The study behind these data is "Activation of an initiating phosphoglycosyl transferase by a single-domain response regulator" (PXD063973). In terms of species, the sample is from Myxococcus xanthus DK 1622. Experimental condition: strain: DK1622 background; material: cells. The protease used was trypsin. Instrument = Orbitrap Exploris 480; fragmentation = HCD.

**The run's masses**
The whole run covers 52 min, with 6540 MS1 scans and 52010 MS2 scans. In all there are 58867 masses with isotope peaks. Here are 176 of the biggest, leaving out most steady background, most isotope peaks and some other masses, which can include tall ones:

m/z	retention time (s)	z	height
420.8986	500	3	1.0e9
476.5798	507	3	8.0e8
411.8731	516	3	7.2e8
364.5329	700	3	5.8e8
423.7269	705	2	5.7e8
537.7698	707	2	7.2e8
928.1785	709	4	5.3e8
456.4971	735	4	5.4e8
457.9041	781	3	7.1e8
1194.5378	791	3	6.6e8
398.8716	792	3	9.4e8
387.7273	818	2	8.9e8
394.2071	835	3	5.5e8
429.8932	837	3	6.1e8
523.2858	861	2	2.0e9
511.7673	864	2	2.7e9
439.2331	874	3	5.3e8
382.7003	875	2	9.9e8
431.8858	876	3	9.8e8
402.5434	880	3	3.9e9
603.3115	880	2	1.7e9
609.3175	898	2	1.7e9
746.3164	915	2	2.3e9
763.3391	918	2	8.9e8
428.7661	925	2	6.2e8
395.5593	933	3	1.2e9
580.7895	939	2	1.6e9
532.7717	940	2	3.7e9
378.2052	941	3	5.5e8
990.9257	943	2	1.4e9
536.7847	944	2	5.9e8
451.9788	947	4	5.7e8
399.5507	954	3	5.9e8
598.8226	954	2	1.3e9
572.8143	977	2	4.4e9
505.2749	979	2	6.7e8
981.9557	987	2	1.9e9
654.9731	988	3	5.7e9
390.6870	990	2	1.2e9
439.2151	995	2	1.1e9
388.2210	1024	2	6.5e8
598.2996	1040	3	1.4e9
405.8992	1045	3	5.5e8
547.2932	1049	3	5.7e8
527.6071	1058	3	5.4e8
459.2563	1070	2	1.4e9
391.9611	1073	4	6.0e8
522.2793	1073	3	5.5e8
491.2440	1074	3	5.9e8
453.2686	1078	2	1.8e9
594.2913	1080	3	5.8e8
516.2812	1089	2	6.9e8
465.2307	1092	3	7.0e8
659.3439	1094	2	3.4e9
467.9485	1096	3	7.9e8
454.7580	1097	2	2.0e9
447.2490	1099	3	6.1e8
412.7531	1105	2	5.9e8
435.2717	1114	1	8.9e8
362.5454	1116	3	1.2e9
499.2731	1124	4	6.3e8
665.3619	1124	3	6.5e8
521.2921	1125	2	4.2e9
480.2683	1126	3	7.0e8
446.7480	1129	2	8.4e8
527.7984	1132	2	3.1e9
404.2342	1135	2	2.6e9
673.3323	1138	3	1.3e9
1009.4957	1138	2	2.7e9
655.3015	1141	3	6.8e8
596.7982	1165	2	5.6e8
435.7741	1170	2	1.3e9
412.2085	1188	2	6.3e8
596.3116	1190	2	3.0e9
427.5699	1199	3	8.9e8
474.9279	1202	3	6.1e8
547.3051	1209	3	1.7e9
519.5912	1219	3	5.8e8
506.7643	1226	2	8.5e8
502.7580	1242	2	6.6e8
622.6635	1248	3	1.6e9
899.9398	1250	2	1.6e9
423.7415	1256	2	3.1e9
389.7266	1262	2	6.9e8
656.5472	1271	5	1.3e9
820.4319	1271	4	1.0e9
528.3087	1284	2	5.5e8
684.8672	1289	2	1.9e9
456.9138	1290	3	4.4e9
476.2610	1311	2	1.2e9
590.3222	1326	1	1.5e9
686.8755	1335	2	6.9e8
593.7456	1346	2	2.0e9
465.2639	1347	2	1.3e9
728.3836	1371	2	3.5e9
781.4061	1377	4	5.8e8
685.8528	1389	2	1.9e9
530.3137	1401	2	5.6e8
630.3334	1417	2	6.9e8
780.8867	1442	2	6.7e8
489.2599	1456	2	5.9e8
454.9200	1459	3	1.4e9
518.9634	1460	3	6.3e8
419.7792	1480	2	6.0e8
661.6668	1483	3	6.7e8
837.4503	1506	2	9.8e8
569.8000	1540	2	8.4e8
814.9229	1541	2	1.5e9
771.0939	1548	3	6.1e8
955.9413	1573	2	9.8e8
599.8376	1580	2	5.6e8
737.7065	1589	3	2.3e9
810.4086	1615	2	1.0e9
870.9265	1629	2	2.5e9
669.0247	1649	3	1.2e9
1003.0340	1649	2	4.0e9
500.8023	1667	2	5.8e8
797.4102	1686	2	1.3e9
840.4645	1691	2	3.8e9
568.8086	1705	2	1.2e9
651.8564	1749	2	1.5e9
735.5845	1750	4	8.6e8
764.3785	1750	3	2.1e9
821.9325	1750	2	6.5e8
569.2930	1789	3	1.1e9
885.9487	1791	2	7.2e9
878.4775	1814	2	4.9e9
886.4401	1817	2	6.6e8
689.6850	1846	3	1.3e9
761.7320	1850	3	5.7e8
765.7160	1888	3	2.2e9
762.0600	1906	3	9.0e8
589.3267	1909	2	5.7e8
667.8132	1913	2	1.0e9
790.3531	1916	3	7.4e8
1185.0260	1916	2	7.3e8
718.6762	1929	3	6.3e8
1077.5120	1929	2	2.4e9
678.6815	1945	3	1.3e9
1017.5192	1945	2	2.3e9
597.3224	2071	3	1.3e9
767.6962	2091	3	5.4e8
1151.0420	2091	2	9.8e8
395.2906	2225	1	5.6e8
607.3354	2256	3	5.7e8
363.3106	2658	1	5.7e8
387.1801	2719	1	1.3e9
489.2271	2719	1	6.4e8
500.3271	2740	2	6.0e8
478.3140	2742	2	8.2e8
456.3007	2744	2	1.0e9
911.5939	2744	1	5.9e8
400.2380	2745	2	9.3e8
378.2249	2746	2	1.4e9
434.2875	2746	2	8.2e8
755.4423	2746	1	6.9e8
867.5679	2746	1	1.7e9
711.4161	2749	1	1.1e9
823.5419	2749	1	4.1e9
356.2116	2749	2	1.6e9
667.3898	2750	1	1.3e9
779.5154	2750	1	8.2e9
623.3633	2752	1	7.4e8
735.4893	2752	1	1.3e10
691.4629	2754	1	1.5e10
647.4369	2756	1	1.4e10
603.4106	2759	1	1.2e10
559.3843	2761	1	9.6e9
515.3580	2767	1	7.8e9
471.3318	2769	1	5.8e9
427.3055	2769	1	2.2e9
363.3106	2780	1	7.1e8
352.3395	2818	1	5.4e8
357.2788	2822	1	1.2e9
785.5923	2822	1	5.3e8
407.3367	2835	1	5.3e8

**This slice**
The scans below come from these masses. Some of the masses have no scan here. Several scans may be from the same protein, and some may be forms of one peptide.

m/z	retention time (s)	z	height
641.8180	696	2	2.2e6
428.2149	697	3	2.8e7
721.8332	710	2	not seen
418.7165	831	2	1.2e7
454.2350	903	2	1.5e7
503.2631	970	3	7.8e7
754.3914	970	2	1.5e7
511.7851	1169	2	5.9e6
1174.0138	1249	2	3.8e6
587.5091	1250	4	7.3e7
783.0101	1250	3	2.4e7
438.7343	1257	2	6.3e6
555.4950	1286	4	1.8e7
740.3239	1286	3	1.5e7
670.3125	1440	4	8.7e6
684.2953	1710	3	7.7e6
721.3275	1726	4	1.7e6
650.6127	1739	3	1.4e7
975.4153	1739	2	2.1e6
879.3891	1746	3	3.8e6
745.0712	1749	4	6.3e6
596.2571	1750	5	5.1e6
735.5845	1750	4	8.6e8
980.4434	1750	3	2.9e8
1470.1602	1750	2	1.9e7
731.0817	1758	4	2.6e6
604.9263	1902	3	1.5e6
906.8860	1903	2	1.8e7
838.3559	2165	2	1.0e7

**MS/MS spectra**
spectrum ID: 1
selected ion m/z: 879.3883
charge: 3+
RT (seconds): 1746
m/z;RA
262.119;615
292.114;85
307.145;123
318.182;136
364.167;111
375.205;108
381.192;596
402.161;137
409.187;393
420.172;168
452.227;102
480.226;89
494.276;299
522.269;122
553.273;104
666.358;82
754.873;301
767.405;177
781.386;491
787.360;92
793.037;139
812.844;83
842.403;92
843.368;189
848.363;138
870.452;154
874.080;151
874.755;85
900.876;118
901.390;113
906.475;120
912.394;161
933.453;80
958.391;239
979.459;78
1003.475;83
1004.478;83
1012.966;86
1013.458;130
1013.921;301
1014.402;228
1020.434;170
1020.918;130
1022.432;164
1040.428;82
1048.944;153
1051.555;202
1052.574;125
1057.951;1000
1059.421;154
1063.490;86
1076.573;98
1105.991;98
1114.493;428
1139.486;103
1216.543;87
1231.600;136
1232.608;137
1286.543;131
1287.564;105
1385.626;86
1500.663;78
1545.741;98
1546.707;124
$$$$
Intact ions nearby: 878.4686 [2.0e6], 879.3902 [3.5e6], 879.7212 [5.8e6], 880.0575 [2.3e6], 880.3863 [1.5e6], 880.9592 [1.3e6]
Match: GFGFIAQDDGGADVFC(+57.02)HHTAIQTDG (confident, 99%)
Peak labels:
y20 2+: 1057.951
b3: 262.119
a4: 381.192
y21 2+: 1114.493
b4: 409.187
y19-NH3 2+: 1013.921
a5: 494.276
y18 2+: 958.391
y16 2+: 843.368
y4: 420.172
y19 2+: 1022.432
y20-H2O 2+: 1048.944
y4-H2O: 402.161
GFI internal: 318.182
y11: 1286.543
b5: 522.269
y17 2+: 900.876
y10: 1139.486
y21-NH3 2+: 1105.991
y8: 842.403
y23 2+: 1216.543
y12: 1385.626
y3: 292.114
y9: 979.459
y13: 1500.663

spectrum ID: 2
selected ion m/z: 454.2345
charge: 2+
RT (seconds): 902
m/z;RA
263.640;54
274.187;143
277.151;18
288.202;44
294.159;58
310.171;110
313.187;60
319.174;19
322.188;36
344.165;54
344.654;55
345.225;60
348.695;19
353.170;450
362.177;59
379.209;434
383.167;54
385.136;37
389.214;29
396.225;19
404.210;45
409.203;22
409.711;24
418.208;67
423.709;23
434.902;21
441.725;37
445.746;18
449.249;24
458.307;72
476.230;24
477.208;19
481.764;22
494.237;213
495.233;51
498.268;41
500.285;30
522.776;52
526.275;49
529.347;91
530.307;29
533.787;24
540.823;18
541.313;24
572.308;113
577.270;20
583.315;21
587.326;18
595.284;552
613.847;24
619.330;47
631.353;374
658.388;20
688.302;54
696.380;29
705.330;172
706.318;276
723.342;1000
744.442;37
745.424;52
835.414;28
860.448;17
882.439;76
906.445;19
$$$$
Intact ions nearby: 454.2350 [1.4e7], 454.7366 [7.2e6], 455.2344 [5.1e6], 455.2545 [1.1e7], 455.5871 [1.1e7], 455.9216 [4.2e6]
Match: AIQTDGFR (confident, 99%)
Peak labels:
y6: 723.342
y5: 595.284
y6-H2O 2+: 353.170
y3: 379.209
y6-NH3: 706.318
y4: 494.237
y6-H2O: 705.330
b3: 313.187
y6 2+: 362.177
y2: 322.188
y7-H2O 2+: 409.711
y4-H2O: 476.230
y5-H2O: 577.270
y4-NH3: 477.208
b4-H2O: 396.225

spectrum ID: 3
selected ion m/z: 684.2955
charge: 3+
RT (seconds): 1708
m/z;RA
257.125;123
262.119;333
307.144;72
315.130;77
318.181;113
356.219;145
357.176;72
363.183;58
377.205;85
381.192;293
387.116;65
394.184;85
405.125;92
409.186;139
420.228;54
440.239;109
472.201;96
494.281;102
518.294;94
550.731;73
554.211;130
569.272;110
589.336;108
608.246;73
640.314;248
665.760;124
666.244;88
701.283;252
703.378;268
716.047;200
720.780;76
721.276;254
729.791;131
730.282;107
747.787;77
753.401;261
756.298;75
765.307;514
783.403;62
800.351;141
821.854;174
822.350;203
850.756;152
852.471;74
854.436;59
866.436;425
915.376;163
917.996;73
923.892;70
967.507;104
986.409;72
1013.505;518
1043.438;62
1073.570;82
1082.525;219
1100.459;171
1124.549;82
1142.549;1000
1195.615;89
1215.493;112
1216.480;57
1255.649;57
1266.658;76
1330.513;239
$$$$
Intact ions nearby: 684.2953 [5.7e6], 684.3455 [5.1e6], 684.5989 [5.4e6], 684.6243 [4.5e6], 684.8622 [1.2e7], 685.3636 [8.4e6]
Relative to scan 1, the neutral mass is about 585.28 Da lighter. Shared peaks include that scan's b3 and b4. Shifted by that mass: that scan's y8 to 257.125 (y2 here), y9 to 394.184 (y3 here), y10 to 554.211 (y4 here), y12 to 800.351 (y6 here), y13 to 915.376 (y7 here).
Match: GFGFIAQDDGGADVFC(+57.02)HHT (confident, 99%)
Peak labels:
y14 2+: 765.307
b3: 262.119
a4: 381.192
y13-NH3 2+: 721.276
y5: 701.283
y12: 1330.513
y15 2+ iso1: 822.350
y15 2+: 821.854
y10: 1100.459
y7: 915.376
y6: 800.351
b4: 409.186
y13 2+: 729.791
y4: 554.211
y12 2+: 665.760
y2: 257.125
GFI internal: 318.181
y11: 1215.493
y3: 394.184
AQD internal: 315.130
y13-H2O 2+: 720.780
y14-H2O 2+: 756.298
y10 2+: 550.731
y11 2+: 608.246
y8: 986.409
y17 2+: 923.892
y9: 1043.438

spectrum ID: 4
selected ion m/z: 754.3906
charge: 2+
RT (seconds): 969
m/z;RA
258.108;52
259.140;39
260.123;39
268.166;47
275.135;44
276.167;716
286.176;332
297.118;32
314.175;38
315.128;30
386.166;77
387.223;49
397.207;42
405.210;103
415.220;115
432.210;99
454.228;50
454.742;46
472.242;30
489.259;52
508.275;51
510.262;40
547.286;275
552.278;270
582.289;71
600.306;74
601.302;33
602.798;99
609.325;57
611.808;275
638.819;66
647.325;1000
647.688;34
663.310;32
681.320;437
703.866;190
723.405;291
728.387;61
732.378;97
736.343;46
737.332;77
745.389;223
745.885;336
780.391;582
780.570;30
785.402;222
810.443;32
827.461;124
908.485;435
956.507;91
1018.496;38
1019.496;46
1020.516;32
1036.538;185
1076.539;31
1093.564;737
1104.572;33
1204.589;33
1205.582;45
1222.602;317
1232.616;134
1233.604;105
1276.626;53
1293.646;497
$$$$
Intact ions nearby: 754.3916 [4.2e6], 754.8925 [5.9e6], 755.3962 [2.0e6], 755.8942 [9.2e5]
Match: TLAEGQKVEFETR (confident, 99%)
Peak labels:
y11 2+: 647.325
y9: 1093.564
y2: 276.167
y6: 780.391
y11: 1293.646
y5: 681.320
y7: 908.485
p-NH3 2+: 745.885
b3: 286.176
y10: 1222.602
y9 2+: 547.286
y10 2+: 611.808
y4: 552.278
p-H2O 2+: 745.389
y12 2+: 703.866
y8: 1036.538
b11: 1232.616
b8: 827.461
b4: 415.220
y3: 405.210
y10-H2O 2+: 602.798
b9: 956.507
AEGQ internal: 386.166
b6-H2O: 582.289
y11-NH3 2+: 638.819
b7: 728.387
y11-NH3: 1276.626
AEG internal: 258.108
b5-H2O: 454.228
a4: 387.223
b3-H2O: 268.166
y7 2+: 454.742
y10-NH3: 1205.582
b4-H2O: 397.207
y8-NH3 2+: 510.262
y2-NH3: 259.140
y10-H2O: 1204.589
b8-NH3: 810.443
y5-H2O: 663.310
EGQ-H2O internal: 297.118
y9-NH3: 1076.539
EGQ internal: 315.128
b5: 472.242

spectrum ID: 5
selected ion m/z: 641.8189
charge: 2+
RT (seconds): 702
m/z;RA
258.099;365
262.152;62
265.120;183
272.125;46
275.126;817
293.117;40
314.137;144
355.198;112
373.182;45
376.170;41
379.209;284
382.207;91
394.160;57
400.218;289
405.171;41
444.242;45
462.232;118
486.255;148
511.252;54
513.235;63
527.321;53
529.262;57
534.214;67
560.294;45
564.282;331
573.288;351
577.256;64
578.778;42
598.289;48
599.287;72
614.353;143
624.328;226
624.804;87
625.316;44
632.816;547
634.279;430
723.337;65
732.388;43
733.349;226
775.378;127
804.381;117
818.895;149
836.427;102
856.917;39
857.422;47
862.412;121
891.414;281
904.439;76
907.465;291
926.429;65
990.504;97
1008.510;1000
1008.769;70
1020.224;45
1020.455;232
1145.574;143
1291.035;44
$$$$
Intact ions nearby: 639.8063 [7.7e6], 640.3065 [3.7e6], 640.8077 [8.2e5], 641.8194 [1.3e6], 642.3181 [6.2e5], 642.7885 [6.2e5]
Match: HHTAIQTDGFR (confident, 99%)
Peak labels:
y9: 1008.510
b2: 275.126
p-H2O 2+: 632.816
y10 2+: 573.288
y10-H2O 2+: 564.282
y8: 907.465
y3: 379.209
y10: 1145.574
y7: 836.427
y9-H2O: 990.504
y6: 723.337
b5: 560.294
b3: 376.170

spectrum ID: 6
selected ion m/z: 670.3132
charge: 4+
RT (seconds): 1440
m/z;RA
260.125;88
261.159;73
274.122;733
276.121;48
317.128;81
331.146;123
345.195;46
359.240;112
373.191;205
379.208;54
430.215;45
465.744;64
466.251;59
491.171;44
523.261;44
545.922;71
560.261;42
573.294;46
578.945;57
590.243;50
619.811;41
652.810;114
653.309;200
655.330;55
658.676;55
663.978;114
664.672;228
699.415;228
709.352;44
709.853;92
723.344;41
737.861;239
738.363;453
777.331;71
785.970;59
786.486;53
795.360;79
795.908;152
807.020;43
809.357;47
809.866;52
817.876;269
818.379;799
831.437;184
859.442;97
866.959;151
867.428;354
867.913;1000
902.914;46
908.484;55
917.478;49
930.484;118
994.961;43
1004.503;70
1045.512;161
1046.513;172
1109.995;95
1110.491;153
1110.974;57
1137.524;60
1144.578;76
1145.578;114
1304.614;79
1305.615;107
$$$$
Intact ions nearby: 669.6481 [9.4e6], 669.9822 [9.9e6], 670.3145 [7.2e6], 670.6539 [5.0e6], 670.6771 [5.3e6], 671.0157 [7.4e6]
Match: FIAQDDGGADVFC(+57.02)HHTAIQTDGFR (doubtful, 35%) or other (leaning, 65%)
Peak labels:
y20 2+ iso1: 1110.491
y10: 1145.578
y20 2+: 1109.995
y13 2+: 795.360
b2: 261.159
y3: 379.208
y10 2+: 573.294
y18 2+: 994.961
y6: 723.344

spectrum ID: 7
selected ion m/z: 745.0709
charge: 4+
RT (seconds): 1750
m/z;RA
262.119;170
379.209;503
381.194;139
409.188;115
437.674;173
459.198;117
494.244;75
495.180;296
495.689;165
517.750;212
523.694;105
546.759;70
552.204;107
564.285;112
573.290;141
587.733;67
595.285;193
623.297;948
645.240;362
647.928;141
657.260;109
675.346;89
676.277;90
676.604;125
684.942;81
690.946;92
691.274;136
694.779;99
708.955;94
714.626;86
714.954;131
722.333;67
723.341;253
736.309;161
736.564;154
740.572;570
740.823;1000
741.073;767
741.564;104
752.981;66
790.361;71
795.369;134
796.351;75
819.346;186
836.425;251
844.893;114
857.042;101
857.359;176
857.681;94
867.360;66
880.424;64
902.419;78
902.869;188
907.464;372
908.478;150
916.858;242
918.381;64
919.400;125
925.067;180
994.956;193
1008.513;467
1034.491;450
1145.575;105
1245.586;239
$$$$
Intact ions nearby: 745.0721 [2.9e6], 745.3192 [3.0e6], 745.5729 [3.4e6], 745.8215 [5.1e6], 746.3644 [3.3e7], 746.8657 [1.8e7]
Against scan 5, this peptide measures about 1694.63 Da heavier. The peaks in common include scan 5's y3, y6, y7, y8, y9, y10 and y10 2+.
Match: GFGFIAQDDGGADVFC(+57.02)HHTAIQTDGFR + a calcium ion in place of two protons (+37.947 Da) (site open) (fairly confident, 90%)
Peak labels:
p-NH3 4+: 740.823
p-NH3 4+ iso1: 741.073
p-H2O 4+: 740.572
y3: 379.209
y9: 1008.513
y8: 907.464
y6: 723.341
y7: 836.425
b17 2+: 916.858
y5: 595.285
y18 2+: 994.956
y22 3+: 819.346
y25 3+: 925.067
b3: 262.119
y10 2+: 573.290
a4: 381.194
b19 3+ iso1: 691.274
y13 2+: 795.369
b20 3+ iso1: 714.954
b4: 409.188
y14 2+: 844.893
y10-H2O 2+: 564.285
b18 3+: 657.260
y10: 1145.575
y23 3+: 857.042
b19 3+: 690.946
b20 3+: 714.626
y15 2+: 902.419
y4: 494.244
y20 3+: 752.981

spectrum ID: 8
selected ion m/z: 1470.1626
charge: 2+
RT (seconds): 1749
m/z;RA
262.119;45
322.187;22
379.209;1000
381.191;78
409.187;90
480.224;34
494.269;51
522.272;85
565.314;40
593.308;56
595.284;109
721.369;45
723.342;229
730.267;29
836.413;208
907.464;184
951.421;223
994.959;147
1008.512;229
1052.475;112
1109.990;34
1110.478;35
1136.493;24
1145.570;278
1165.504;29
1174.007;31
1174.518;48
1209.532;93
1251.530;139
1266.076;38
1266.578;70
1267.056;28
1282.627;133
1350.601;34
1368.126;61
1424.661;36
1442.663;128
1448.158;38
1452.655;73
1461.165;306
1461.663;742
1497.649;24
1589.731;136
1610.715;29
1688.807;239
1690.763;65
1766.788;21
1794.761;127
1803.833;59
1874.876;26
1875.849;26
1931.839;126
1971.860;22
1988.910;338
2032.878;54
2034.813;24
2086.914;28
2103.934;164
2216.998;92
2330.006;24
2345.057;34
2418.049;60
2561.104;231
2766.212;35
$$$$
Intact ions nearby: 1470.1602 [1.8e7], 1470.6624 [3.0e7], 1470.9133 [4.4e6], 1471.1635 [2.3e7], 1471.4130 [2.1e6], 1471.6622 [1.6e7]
Compared with scan 7, this peptide measures about 37.94 Da lighter. Recurring here: that scan's b4, y3, y5, y6, y8, y9, y10 and y18 2+.
Match: GFGFIAQDDGGADVFC(+57.02)HHTAIQTDGFR (confident, 99%)
Peak labels:
y3: 379.209
p-NH3 2+: 1461.663
y18: 1988.910
p-H2O 2+: 1461.165
y10: 1145.570
y14: 1688.807
b24: 2561.104
y9: 1008.512
y6: 723.342
b9: 951.421
y8: 907.464
y18 2+: 994.959
b13: 1251.530
y13: 1589.731
y11: 1282.627
y12: 1442.663
b17: 1794.761
b18: 1931.839
y19 2+: 1052.475
y5: 595.284
y22 2+: 1209.532
b21: 2216.998
b4: 409.187
b5: 522.272
a4: 381.191
y23 2+ iso1: 1266.578
y25 2+: 1368.126
y22: 2418.049
y15: 1803.833
b6: 593.308
b19: 2032.878
y21 2+ iso1: 1174.518
b3: 262.119
b7: 721.369
a6: 565.314
y23 2+: 1266.076
y12-H2O: 1424.661
b14: 1350.601
b22: 2345.057
y20 2+: 1109.990
y21 2+: 1174.007
y21-NH3 2+: 1165.504
y19-NH3: 2086.914
y16: 1874.876
b15: 1497.649
b12: 1136.493
y21-NH3: 2330.006
y2: 322.187
y18-NH3: 1971.860

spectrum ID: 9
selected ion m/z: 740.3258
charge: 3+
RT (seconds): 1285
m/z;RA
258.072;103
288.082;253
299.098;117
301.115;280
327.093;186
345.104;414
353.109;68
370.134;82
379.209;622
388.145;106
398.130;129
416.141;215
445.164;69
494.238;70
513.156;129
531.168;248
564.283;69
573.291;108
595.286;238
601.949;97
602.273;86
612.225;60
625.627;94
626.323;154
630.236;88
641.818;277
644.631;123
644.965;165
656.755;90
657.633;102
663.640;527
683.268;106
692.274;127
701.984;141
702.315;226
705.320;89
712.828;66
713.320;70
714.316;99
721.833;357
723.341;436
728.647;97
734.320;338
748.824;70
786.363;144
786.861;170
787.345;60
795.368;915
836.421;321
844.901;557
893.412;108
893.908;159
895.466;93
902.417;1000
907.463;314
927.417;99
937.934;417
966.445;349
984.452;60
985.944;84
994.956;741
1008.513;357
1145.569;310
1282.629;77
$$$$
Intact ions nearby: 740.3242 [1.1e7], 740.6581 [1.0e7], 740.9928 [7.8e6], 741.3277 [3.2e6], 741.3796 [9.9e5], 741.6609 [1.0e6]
Compared with scan 8, this peptide measures about 720.36 Da lighter. Recurring here: that scan's y3, y5, y6, y8, y9, y10, y11 and y18 2+. Moved by the same mass: scan 8's b12 to 416.141 (b5 here), b13 to 531.168 (b6 here), b14 to 630.236 (b7 here).
Match: DDGGADVFC(+57.02)HHTAIQTDGFR (confident, 99%)
Peak labels:
y15 2+: 902.417
y13 2+: 795.368
y18 2+: 994.956
y3: 379.209
y14 2+: 844.901
y18 3+: 663.640
y6: 723.341
y16 2+: 937.934
b4: 345.104
y12 2+: 721.833
y9: 1008.513
y17 2+: 966.445
p-H2O 3+: 734.320
y7: 836.421
y8: 907.463
y10: 1145.569
DGGA internal: 301.115
y11 2+: 641.818
b3: 288.082
b6: 531.168
y5: 595.286
y19 3+ iso1: 702.315
b5: 416.141
b4-H2O: 327.093
y13-NH3 2+: 786.861
y17 3+ iso1: 644.965
y15-NH3 2+: 893.908
y13-H2O 2+: 786.363
y19 3+: 701.984
b5-H2O: 398.130
b6-H2O: 513.156
b13 2+: 692.274
y17 3+: 644.631
y15-H2O 2+: 893.412
y10 2+: 573.291
b13-H2O 2+: 683.268
a5: 388.145
b12 2+: 656.755
b7: 630.236
y18-H2O 2+: 985.944
y11: 1282.629
y12-NH3 2+: 713.320
y4: 494.238
y10-H2O 2+: 564.283
FC(+57.02)H internal: 445.164
y12-H2O 2+: 712.828
b7-H2O: 612.225

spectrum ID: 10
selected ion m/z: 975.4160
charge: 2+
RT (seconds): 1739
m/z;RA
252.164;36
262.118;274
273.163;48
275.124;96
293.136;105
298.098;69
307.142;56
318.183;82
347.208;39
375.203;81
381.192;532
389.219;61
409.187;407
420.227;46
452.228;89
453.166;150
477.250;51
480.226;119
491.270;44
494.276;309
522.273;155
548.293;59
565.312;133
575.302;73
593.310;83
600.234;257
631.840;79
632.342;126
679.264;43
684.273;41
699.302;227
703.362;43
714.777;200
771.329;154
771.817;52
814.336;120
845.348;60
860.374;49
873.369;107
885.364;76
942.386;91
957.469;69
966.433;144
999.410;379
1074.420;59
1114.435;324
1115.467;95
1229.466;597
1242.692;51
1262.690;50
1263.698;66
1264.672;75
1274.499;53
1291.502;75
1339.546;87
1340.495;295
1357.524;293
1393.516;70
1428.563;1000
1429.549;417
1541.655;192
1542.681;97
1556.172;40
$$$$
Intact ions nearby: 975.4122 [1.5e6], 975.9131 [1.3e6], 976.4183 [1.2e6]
Relative to scan 3, this peptide measures about 101.05 Da lighter. Recurring here: scan 3's b3 and b4. Moved by the same mass: that scan's y3 to 293.136 (y2 here), y4 to 453.166 (y3 here), y5 to 600.234 (y4 here), y6 to 699.302 (y5 here), y7 to 814.336 (y6 here).
Match: GFGFIAQDDGGADVFC(+57.02)HH (confident, 99%)
Peak labels:
y13: 1428.563
y11: 1229.466
a4: 381.192
b4: 409.187
y9: 999.410
y10: 1114.435
a5: 494.276
y12-NH3: 1340.495
y12: 1357.524
b3: 262.118
y4: 600.234
y5: 699.302
y13 2+: 714.777
y14: 1541.655
b5: 522.273
y14 2+: 771.329
y3: 453.166
a6: 565.312
y6: 814.336
y16 2+: 873.369
y2: 293.136
y2-H2O: 275.124
y8: 942.386
b6: 593.310
GFI internal: 318.183
y7: 885.364
b6-H2O: 575.302
C(+57.02)H internal: 298.098
GFIA internal: 389.219
b7-H2O: 703.362
y12 2+: 679.264

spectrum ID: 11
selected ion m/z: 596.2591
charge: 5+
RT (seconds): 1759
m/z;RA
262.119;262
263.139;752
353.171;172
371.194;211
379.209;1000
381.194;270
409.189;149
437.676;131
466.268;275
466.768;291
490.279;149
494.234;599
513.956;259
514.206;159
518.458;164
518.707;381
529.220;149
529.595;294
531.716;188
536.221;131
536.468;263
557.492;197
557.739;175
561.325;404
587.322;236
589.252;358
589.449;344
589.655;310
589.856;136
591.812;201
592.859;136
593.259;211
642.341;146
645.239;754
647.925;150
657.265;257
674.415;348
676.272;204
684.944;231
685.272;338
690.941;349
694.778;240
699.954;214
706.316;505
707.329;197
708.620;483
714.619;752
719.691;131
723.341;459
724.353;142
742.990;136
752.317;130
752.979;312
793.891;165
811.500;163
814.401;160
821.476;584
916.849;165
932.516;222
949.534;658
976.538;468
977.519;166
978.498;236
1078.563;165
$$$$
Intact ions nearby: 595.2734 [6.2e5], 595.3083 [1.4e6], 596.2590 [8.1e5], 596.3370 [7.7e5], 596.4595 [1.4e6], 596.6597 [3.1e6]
Match: GFGFIAQDDGGADVFC(+57.02)HHTAIQTDGFR, carrying a calcium ion in place of two protons (+37.947 Da) at an undetermined site (tentative, 40%) or other (tentative, 60%)
Peak labels:
y3: 379.209
b20 3+: 714.619
y4: 494.234
y6-NH3: 706.316
y6: 723.341
b19 3+: 690.941
y20 3+: 752.979
a4: 381.194
b3: 262.119
b18 3+: 657.265
y6-H2O 2+: 353.171
b17 2+: 916.849
b4: 409.189
p-NH3 5+: 592.859
b21 3+: 752.317

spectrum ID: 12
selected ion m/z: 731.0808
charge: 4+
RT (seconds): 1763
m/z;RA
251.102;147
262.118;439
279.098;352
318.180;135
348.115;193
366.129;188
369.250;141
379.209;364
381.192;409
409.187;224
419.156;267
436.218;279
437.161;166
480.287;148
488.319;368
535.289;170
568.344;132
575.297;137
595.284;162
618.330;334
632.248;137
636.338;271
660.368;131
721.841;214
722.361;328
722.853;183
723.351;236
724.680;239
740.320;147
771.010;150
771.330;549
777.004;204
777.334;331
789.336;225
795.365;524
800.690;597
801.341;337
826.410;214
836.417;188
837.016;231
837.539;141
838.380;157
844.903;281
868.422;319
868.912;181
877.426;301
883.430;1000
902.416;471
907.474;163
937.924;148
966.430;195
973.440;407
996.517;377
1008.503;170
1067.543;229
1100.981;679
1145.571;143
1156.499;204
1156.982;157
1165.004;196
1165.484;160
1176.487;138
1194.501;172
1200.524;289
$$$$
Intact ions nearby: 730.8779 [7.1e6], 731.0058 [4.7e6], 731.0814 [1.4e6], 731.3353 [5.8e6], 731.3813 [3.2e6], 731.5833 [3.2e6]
Match: GFGFIAQDD(-18.01)GGADVFC(+57.02)HHTAIQTDGFR (tentative, 45%) or GFGFIAQD(-18.01)DGGADVFC(+57.02)HHTAIQTDGFR (tentative, 45%) or other (doubtful, 10%)
Peak labels under the best match:
y20 2+: 1100.981
y22 3+: 800.690
y13 2+: 795.365
y15 2+: 902.416
b3: 262.118
a4: 381.192
y3: 379.209
y21 3+ iso1: 777.334
y22 2+: 1200.524
y14 2+: 844.903
y6: 723.351
b4: 409.187
y12 2+: 721.841
y21-NH3 2+: 1156.499
y21 3+: 777.004
y21 2+: 1165.004
y17 2+: 966.430
y7: 836.417
y9: 1008.503
y8: 907.474
y5: 595.284
y23 3+: 838.380
y16 2+: 937.924
y10: 1145.571
b6-H2O: 575.297
GFI internal: 318.180

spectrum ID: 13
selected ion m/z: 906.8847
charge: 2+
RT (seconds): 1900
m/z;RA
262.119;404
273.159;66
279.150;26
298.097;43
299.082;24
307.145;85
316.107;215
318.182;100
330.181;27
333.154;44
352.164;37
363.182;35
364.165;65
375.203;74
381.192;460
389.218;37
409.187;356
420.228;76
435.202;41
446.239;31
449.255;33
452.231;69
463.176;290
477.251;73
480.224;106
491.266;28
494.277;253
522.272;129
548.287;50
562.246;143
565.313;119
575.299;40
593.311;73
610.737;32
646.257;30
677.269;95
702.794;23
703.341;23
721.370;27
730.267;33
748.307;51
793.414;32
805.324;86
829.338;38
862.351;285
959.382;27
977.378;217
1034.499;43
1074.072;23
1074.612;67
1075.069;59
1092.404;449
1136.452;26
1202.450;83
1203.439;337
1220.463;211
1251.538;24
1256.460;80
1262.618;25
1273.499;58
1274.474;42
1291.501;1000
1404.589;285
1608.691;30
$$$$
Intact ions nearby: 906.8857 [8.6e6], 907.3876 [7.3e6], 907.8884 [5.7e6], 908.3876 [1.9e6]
Relative to scan 10, the neutral mass is about 137.06 Da lighter. Recurring here: that scan's b3, b4, b5 and b6. Moved by the same mass: scan 10's y3 to 316.107 (y2 here), y4 to 463.176 (y3 here), y5 to 562.246 (y4 here), y6 to 677.269 (y5 here), y7 to 748.307 (y6 here).
Match: GFGFIAQDDGGADVFC(+57.02)H (confident, 99%)
Peak labels:
y12: 1291.501
a4: 381.192
y10: 1092.404
b3: 262.119
b4: 409.187
y11-NH3: 1203.439
y3: 463.176
y8: 862.351
y13: 1404.589
a5: 494.277
y9: 977.378
y2: 316.107
y11: 1220.463
y4: 562.246
b5: 522.272
a6: 565.313
GFI internal: 318.182
y5: 677.269
y7: 805.324
y11-H2O: 1202.450
b6: 593.311
y12-H2O: 1273.499
y6: 748.307
y2-H2O: 298.097
y12-NH3: 1274.474
b6-H2O: 575.299
GFIA internal: 389.218
FGF internal: 352.164
y11 2+: 610.737
y15: 1608.691
y12 2+: 646.257
b7: 721.370
b13: 1251.538
y13 2+: 702.794

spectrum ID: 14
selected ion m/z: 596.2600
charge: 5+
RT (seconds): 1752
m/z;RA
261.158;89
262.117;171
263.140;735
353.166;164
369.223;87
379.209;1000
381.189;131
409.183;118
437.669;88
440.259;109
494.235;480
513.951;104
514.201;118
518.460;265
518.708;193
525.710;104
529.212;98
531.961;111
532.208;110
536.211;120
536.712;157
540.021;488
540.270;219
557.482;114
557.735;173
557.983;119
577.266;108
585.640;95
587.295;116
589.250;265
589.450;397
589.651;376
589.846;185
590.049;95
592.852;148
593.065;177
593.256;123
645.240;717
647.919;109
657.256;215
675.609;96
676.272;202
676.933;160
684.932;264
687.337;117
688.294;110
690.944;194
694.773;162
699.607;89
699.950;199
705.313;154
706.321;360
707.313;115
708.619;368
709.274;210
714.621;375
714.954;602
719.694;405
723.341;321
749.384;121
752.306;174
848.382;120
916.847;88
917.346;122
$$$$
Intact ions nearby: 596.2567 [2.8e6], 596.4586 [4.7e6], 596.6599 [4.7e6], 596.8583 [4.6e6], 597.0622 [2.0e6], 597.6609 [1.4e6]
Match: GFGFIAQDDGGADVFC(+57.02)HHTAIQTDGFR and a potassium ion in place of a proton (+37.956 Da), position not fixed by the fragments (tentative, 40%) or other (tentative, 60%)
Peak labels:
y3: 379.209
b20 3+ iso1: 714.954
y4: 494.235
b20 3+: 714.621
y6-NH3: 706.321
y6: 723.341
b18 3+: 657.256
b19 3+: 690.944
b21 3+: 752.306
b3: 262.117
y6-H2O 2+: 353.166
p-NH3 5+: 592.852
a4: 381.189
b17 2+ iso1: 917.346
b4: 409.183
y5-H2O: 577.266
b17 2+: 916.847

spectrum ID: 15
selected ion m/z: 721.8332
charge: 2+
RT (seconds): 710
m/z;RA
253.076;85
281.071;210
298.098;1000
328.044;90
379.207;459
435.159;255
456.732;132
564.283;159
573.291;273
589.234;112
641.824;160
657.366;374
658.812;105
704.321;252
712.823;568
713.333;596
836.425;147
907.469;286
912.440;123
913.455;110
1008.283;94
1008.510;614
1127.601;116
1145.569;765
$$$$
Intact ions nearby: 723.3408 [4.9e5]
Compared with scan 5, the neutral mass is about 160.03 Da heavier. Shared peaks include scan 5's y3, y7, y8, y9, y10 and y10 2+. Shifted by that mass: that scan's b2 to 435.159 (b3 here).
Match: C(+57.02)HHTAIQTDGFR (confident, 99%)
Peak labels:
b2: 298.098
y10: 1145.569
y9: 1008.510
p-NH3 2+: 713.333
p-H2O 2+: 712.823
y3: 379.207
y8: 907.469
y10 2+: 573.291
b3: 435.159
y11 2+: 641.824
y10-H2O 2+: 564.283
y7: 836.425
b5-H2O: 589.234

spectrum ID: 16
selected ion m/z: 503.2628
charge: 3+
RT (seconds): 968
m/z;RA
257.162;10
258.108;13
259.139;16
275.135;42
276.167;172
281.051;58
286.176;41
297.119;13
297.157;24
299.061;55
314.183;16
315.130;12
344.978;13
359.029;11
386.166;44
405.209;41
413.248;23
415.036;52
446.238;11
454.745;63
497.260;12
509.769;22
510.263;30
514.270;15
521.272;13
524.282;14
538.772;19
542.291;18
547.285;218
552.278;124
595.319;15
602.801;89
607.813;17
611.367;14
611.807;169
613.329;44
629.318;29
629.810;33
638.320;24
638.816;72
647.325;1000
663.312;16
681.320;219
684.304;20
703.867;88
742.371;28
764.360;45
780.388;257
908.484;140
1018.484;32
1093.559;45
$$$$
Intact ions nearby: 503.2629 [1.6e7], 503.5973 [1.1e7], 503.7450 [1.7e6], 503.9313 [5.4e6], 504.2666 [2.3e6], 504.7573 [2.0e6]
Same neutral mass as scan 4, in a different charge state and at about the same time. Shared peaks include that scan's y6, y7, y7 2+, y9, y9 2+, y10 2+, y11 2+ and y12 2+.
Match: TLAEGQKVEFETR (confident, 99%)
Peak labels:
y11 2+: 647.325
y6: 780.388
y5: 681.320
y9 2+: 547.285
y2: 276.167
y10 2+: 611.807
y7: 908.484
y4: 552.278
y10-H2O 2+: 602.801
y12 2+: 703.867
y11-NH3 2+: 638.816
y7 2+: 454.745
y9: 1093.559
AEGQ internal: 386.166
b3: 286.176
y3: 405.209
y8-NH3 2+: 510.263
y11-H2O 2+: 638.320
GQKV internal: 413.248
y8-H2O 2+: 509.769
y9-NH3 2+: 538.772
y2-NH3: 259.139
y5-H2O: 663.312
GQK internal: 314.183
AEG internal: 258.108
EGQ-H2O internal: 297.119
EGQ internal: 315.130
p-H2O 3+: 497.260
QK internal: 257.162

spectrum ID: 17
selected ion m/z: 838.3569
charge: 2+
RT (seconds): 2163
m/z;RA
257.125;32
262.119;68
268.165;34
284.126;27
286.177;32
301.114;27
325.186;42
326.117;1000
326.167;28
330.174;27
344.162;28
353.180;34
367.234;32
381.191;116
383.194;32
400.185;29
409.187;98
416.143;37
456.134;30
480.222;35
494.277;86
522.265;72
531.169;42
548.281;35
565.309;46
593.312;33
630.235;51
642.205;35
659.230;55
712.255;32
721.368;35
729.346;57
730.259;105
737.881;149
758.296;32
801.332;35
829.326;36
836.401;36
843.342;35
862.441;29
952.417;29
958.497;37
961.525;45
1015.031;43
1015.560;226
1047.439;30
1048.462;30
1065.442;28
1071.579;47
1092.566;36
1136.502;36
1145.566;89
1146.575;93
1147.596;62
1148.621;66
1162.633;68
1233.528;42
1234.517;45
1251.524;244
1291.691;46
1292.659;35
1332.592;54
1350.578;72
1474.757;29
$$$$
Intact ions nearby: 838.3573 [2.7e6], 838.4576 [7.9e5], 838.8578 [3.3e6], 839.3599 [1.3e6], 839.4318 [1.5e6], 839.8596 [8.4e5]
Relative to scan 13, this peptide measures about 137.06 Da lighter. The peaks in common include that scan's b3, b4, b5, b6, b7 and b13. Moved by the same mass: scan 13's y3 to 326.117 (y2 here).
Match: GFGFIAQDDGGADVFC(+57.02) (confident, 99%)
Peak labels:
y2: 326.117
b13: 1251.524
a4: 381.191
b4: 409.187
a5: 494.277
b14: 1350.578
b5: 522.265
b3: 262.119
b14-H2O: 1332.592
b13-NH3: 1234.517
b13-H2O: 1233.528
QDDG internal: 416.143
b12: 1136.502
b8: 836.401
b7: 721.368
b6: 593.312
b11-H2O: 1047.439
DGGA internal: 301.114

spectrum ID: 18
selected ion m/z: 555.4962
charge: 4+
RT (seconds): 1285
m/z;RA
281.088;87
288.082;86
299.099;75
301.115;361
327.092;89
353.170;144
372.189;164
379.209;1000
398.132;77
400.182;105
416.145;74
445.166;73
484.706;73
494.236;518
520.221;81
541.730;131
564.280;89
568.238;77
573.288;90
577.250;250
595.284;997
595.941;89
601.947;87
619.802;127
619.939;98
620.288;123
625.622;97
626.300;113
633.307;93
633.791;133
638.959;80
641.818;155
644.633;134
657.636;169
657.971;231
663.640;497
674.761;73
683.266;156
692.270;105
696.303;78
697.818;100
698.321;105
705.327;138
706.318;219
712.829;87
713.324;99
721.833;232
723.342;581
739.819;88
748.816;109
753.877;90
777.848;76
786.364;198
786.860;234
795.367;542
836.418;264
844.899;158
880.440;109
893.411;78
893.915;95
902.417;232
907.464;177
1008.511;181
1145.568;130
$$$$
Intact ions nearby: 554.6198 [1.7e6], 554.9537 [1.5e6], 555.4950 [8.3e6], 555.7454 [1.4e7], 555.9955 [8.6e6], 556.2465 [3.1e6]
Same neutral mass as scan 9, in a different charge state and at about the same time. Shared peaks include that scan's y10 2+, y11 2+, y12 2+, y13 2+, y14 2+, y15 2+, y17 3+ and y18 3+.
Match: DDGGADVFC(+57.02)HHTAIQTDGFR (confident, 99%)
Peak labels:
y3: 379.209
y5: 595.284
y6: 723.342
y13 2+: 795.367
y4: 494.236
y18 3+: 663.640
DGGA internal: 301.115
y7: 836.418
y13-NH3 2+: 786.860
y12 2+: 721.833
y15 2+: 902.417
y6-NH3: 706.318
y13-H2O 2+: 786.364
y9: 1008.511
y8: 907.464
y14 2+: 844.899
b13-H2O 2+: 683.266
y11 2+: 641.818
y6-H2O 2+: 353.170
y6-H2O: 705.327
y17 3+: 644.633
y10: 1145.568
b14 2+: 748.816
b13 2+: 692.270
y12-NH3 2+: 713.324
y16 3+: 625.622
y15-H2O 2+ iso1: 893.915
y11-NH3 2+: 633.307
y10 2+: 573.288
b4-H2O: 327.092
y10-H2O 2+: 564.280
y12-H2O 2+: 712.829
y15 3+: 601.947
b3: 288.082
y15-H2O 2+: 893.411
b5-H2O: 398.132
b5: 416.145
FC(+57.02)H internal: 445.166

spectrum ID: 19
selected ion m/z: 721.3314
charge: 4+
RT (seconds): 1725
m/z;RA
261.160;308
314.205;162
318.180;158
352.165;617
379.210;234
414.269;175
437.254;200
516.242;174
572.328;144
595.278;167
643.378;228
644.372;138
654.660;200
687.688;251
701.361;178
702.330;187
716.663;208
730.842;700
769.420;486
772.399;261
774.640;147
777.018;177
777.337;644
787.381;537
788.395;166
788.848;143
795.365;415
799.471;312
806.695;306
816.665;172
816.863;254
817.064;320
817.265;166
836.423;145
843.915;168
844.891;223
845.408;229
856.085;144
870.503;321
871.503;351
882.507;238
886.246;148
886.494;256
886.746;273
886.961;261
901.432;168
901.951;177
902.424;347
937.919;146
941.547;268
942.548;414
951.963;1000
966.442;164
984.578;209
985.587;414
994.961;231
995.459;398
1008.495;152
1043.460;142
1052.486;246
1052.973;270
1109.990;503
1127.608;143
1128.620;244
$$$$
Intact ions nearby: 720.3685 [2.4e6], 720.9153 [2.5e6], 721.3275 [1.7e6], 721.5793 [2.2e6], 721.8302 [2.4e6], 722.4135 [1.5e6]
Against scan 8, this peptide measures about 57.01 Da lighter. Recurring here: that scan's y3, y5, y9, y18 2+, y19 2+ and y20 2+. Moved by the same mass: that scan's b4 to 352.165 (b3 here).
Match: FGFIAQDDGGADVFC(+57.02)HHTAIQTDGFR (confident, 99%)
Peak labels:
b3: 352.165
y20 2+: 1109.990
y13 2+: 795.365
y18 2+ iso1: 995.459
y15 2+: 902.424
y22 3+: 806.695
y19 2+: 1052.486
y3: 379.210
y18 2+: 994.961
y14 2+: 844.891
y5: 595.278
y17 2+: 966.442
GFI internal: 318.180
y9: 1008.495
y16 2+: 937.919
y7: 836.423
y19-H2O 2+: 1043.460

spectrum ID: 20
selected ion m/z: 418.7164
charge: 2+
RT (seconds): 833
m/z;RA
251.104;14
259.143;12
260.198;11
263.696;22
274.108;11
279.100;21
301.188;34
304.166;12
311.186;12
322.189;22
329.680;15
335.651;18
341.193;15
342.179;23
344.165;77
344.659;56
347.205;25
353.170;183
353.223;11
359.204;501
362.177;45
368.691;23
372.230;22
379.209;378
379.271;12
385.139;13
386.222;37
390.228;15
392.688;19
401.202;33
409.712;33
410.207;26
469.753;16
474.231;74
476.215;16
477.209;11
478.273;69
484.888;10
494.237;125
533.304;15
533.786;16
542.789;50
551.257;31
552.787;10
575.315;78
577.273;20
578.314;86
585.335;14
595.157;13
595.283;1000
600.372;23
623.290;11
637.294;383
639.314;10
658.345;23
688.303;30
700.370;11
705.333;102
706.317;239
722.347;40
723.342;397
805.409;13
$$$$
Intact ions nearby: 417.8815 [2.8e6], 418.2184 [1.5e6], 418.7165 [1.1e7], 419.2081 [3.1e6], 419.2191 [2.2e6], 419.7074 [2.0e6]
Relative to scan 2, this peptide measures about 71.04 Da lighter. Recurring here: scan 2's y2, y3, y4, y5, y6 and y6 2+.
Match: IQTDGFR (confident, 99%)
Peak labels:
y5: 595.283
y6: 723.342
y3: 379.209
y6-NH3: 706.317
y6-H2O 2+: 353.170
y4: 494.237
y6-H2O: 705.333
y6 2+: 362.177
p-H2O 2+: 409.712
p-NH3 2+: 410.207
y2: 322.189
y5-H2O: 577.273
y4-NH3: 477.209

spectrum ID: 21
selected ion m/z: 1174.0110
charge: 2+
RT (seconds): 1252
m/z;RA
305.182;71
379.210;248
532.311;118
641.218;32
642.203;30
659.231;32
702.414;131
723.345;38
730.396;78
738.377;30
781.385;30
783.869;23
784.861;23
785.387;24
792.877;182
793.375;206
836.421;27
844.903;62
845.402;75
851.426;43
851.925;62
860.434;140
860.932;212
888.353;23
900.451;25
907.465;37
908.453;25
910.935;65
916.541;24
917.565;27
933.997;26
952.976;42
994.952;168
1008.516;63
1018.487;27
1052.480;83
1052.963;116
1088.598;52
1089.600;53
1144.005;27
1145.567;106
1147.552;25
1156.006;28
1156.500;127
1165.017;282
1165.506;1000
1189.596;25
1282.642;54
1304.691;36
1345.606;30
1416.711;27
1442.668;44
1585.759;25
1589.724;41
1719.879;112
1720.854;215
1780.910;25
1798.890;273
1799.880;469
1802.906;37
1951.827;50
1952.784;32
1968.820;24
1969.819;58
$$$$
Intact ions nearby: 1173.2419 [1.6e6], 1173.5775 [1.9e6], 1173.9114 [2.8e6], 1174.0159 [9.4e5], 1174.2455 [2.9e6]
Compared with scan 18, the neutral mass is about 128.05 Da heavier. The peaks in common include that scan's y3, y6, y7, y8, y9, y10 and y14 2+.
Match: QDDGGADVFC(+57.02)HHTAIQTDGFR (confident, 99%)
Peak labels:
p-NH3 2+: 1165.506
p-H2O 2+: 1165.017
y3: 379.210
y18 2+: 994.952
y10: 1145.567
y19 2+: 1052.480
y14 2+ iso1: 845.402
y9: 1008.516
y14 2+: 844.903
y11: 1282.642
y12: 1442.668
y13: 1589.724
y6: 723.345
y8: 907.465
b7: 659.231
b7-H2O: 641.218
b7-NH3: 642.203
y7: 836.421
b18: 1968.820
b9-NH3: 888.353

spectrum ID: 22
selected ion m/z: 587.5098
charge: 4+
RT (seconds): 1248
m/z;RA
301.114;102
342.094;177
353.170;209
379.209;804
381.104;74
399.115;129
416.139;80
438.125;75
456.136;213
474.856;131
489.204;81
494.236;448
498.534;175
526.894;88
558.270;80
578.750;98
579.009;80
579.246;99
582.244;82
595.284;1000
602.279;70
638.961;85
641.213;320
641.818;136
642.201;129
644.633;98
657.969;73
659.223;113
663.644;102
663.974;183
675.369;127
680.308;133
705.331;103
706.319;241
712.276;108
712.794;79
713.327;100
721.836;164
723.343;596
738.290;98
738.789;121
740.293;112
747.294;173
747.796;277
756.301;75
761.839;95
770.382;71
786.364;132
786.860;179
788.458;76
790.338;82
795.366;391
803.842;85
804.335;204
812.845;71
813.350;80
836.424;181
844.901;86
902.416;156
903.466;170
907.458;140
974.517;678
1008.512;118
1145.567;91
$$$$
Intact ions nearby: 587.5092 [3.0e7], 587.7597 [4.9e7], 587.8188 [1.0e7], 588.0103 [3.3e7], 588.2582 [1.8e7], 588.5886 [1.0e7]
Same neutral mass as scan 21, at another charge and at about the same time. Shared peaks include that scan's b7, y3, y6, y7, y8, y9, y10 and y14 2+.
Match: QDDGGADVFC(+57.02)HHTAIQTDGFR (confident, 99%)
Peak labels:
y5: 595.284
y3: 379.209
y6: 723.343
y4: 494.236
y13 2+: 795.366
b7-H2O: 641.213
b14-NH3 2+: 747.796
y6-NH3: 706.319
b5-NH3: 456.136
y6-H2O 2+: 353.170
b15-NH3 2+: 804.335
y18 3+ iso1: 663.974
y7: 836.424
y13-NH3 2+: 786.860
b3-NH3: 342.094
b14-H2O 2+: 747.294
y12 2+: 721.836
y15 2+: 902.416
y8: 907.458
y11 2+: 641.818
y13-H2O 2+: 786.364
b4-NH3: 399.115
b7-NH3: 642.201
y9: 1008.512
b7: 659.223
b13-NH3 2+: 712.276
y6-H2O: 705.331
DGGA internal: 301.114
y18 3+: 663.644
y12-NH3 2+: 713.327
y17 3+: 644.633
y10: 1145.567
y14 2+: 844.901
b15-H2O 2+: 803.842
b4: 416.139
b15 2+ iso1: 813.350
b14 2+: 756.301
b15 2+: 812.845

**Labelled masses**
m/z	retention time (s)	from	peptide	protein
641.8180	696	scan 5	HHTAIQTDGFR	cspA
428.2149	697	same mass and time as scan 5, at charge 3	HHTAIQTDGFR	cspA
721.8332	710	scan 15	C(+57.02)HHTAIQTDGFR	cspA
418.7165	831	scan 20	IQTDGFR	cspA
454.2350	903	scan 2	AIQTDGFR	cspA
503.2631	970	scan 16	TLAEGQKVEFETR	cspA
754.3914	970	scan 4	TLAEGQKVEFETR	cspA
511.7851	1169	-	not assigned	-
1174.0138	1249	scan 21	QDDGGADVFC(+57.02)HHTAIQTDGFR	cspA
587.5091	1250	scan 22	QDDGGADVFC(+57.02)HHTAIQTDGFR	cspA
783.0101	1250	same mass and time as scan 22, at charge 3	QDDGGADVFC(+57.02)HHTAIQTDGFR	cspA
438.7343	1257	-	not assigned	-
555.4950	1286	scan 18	DDGGADVFC(+57.02)HHTAIQTDGFR	cspA
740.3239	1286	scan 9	DDGGADVFC(+57.02)HHTAIQTDGFR	cspA
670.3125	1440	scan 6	FIAQDDGGADVFC(+57.02)HHTAIQTDGFR (only a guess)	cspA, if the peptide is right
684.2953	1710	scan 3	GFGFIAQDDGGADVFC(+57.02)HHT	cspA
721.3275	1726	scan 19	FGFIAQDDGGADVFC(+57.02)HHTAIQTDGFR	cspA
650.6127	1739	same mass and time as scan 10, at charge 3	GFGFIAQDDGGADVFC(+57.02)HH	cspA
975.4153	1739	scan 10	GFGFIAQDDGGADVFC(+57.02)HH	cspA
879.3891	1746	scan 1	GFGFIAQDDGGADVFC(+57.02)HHTAIQTDG	cspA
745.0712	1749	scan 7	GFGFIAQDDGGADVFC(+57.02)HHTAIQTDGFR and a calcium ion in place of two protons (+37.947 Da), position not fixed by the fragments	cspA
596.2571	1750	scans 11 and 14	GFGFIAQDDGGADVFC(+57.02)HHTAIQTDGFR plus a calcium ion in place of two protons (+37.947 Da), site not determined (only a guess)	cspA, if the peptide is right
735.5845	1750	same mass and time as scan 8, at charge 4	GFGFIAQDDGGADVFC(+57.02)HHTAIQTDGFR	cspA
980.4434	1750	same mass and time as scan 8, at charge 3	GFGFIAQDDGGADVFC(+57.02)HHTAIQTDGFR	cspA
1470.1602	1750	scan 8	GFGFIAQDDGGADVFC(+57.02)HHTAIQTDGFR	cspA
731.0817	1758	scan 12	GFGFIAQDD(-18.01)GGADVFC(+57.02)HHTAIQTDGFR (site uncertain)	cspA
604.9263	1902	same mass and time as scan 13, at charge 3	GFGFIAQDDGGADVFC(+57.02)H	cspA
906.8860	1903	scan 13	GFGFIAQDDGGADVFC(+57.02)H	cspA
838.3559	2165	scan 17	GFGFIAQDDGGADVFC(+57.02)	cspA

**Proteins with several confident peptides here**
- Scans 1, 2, 3, 4, 5, 7, 8, 9, 10, 12, 13, 15, 16, 17, 18, 19, 20, 21 and 22: 14 peptides of Cold-shock protein CspA (cspA, Q1DBV4). These scans cover residues 14-53 of its 68 residues. Scans 6, 11 and 14 may belong here too.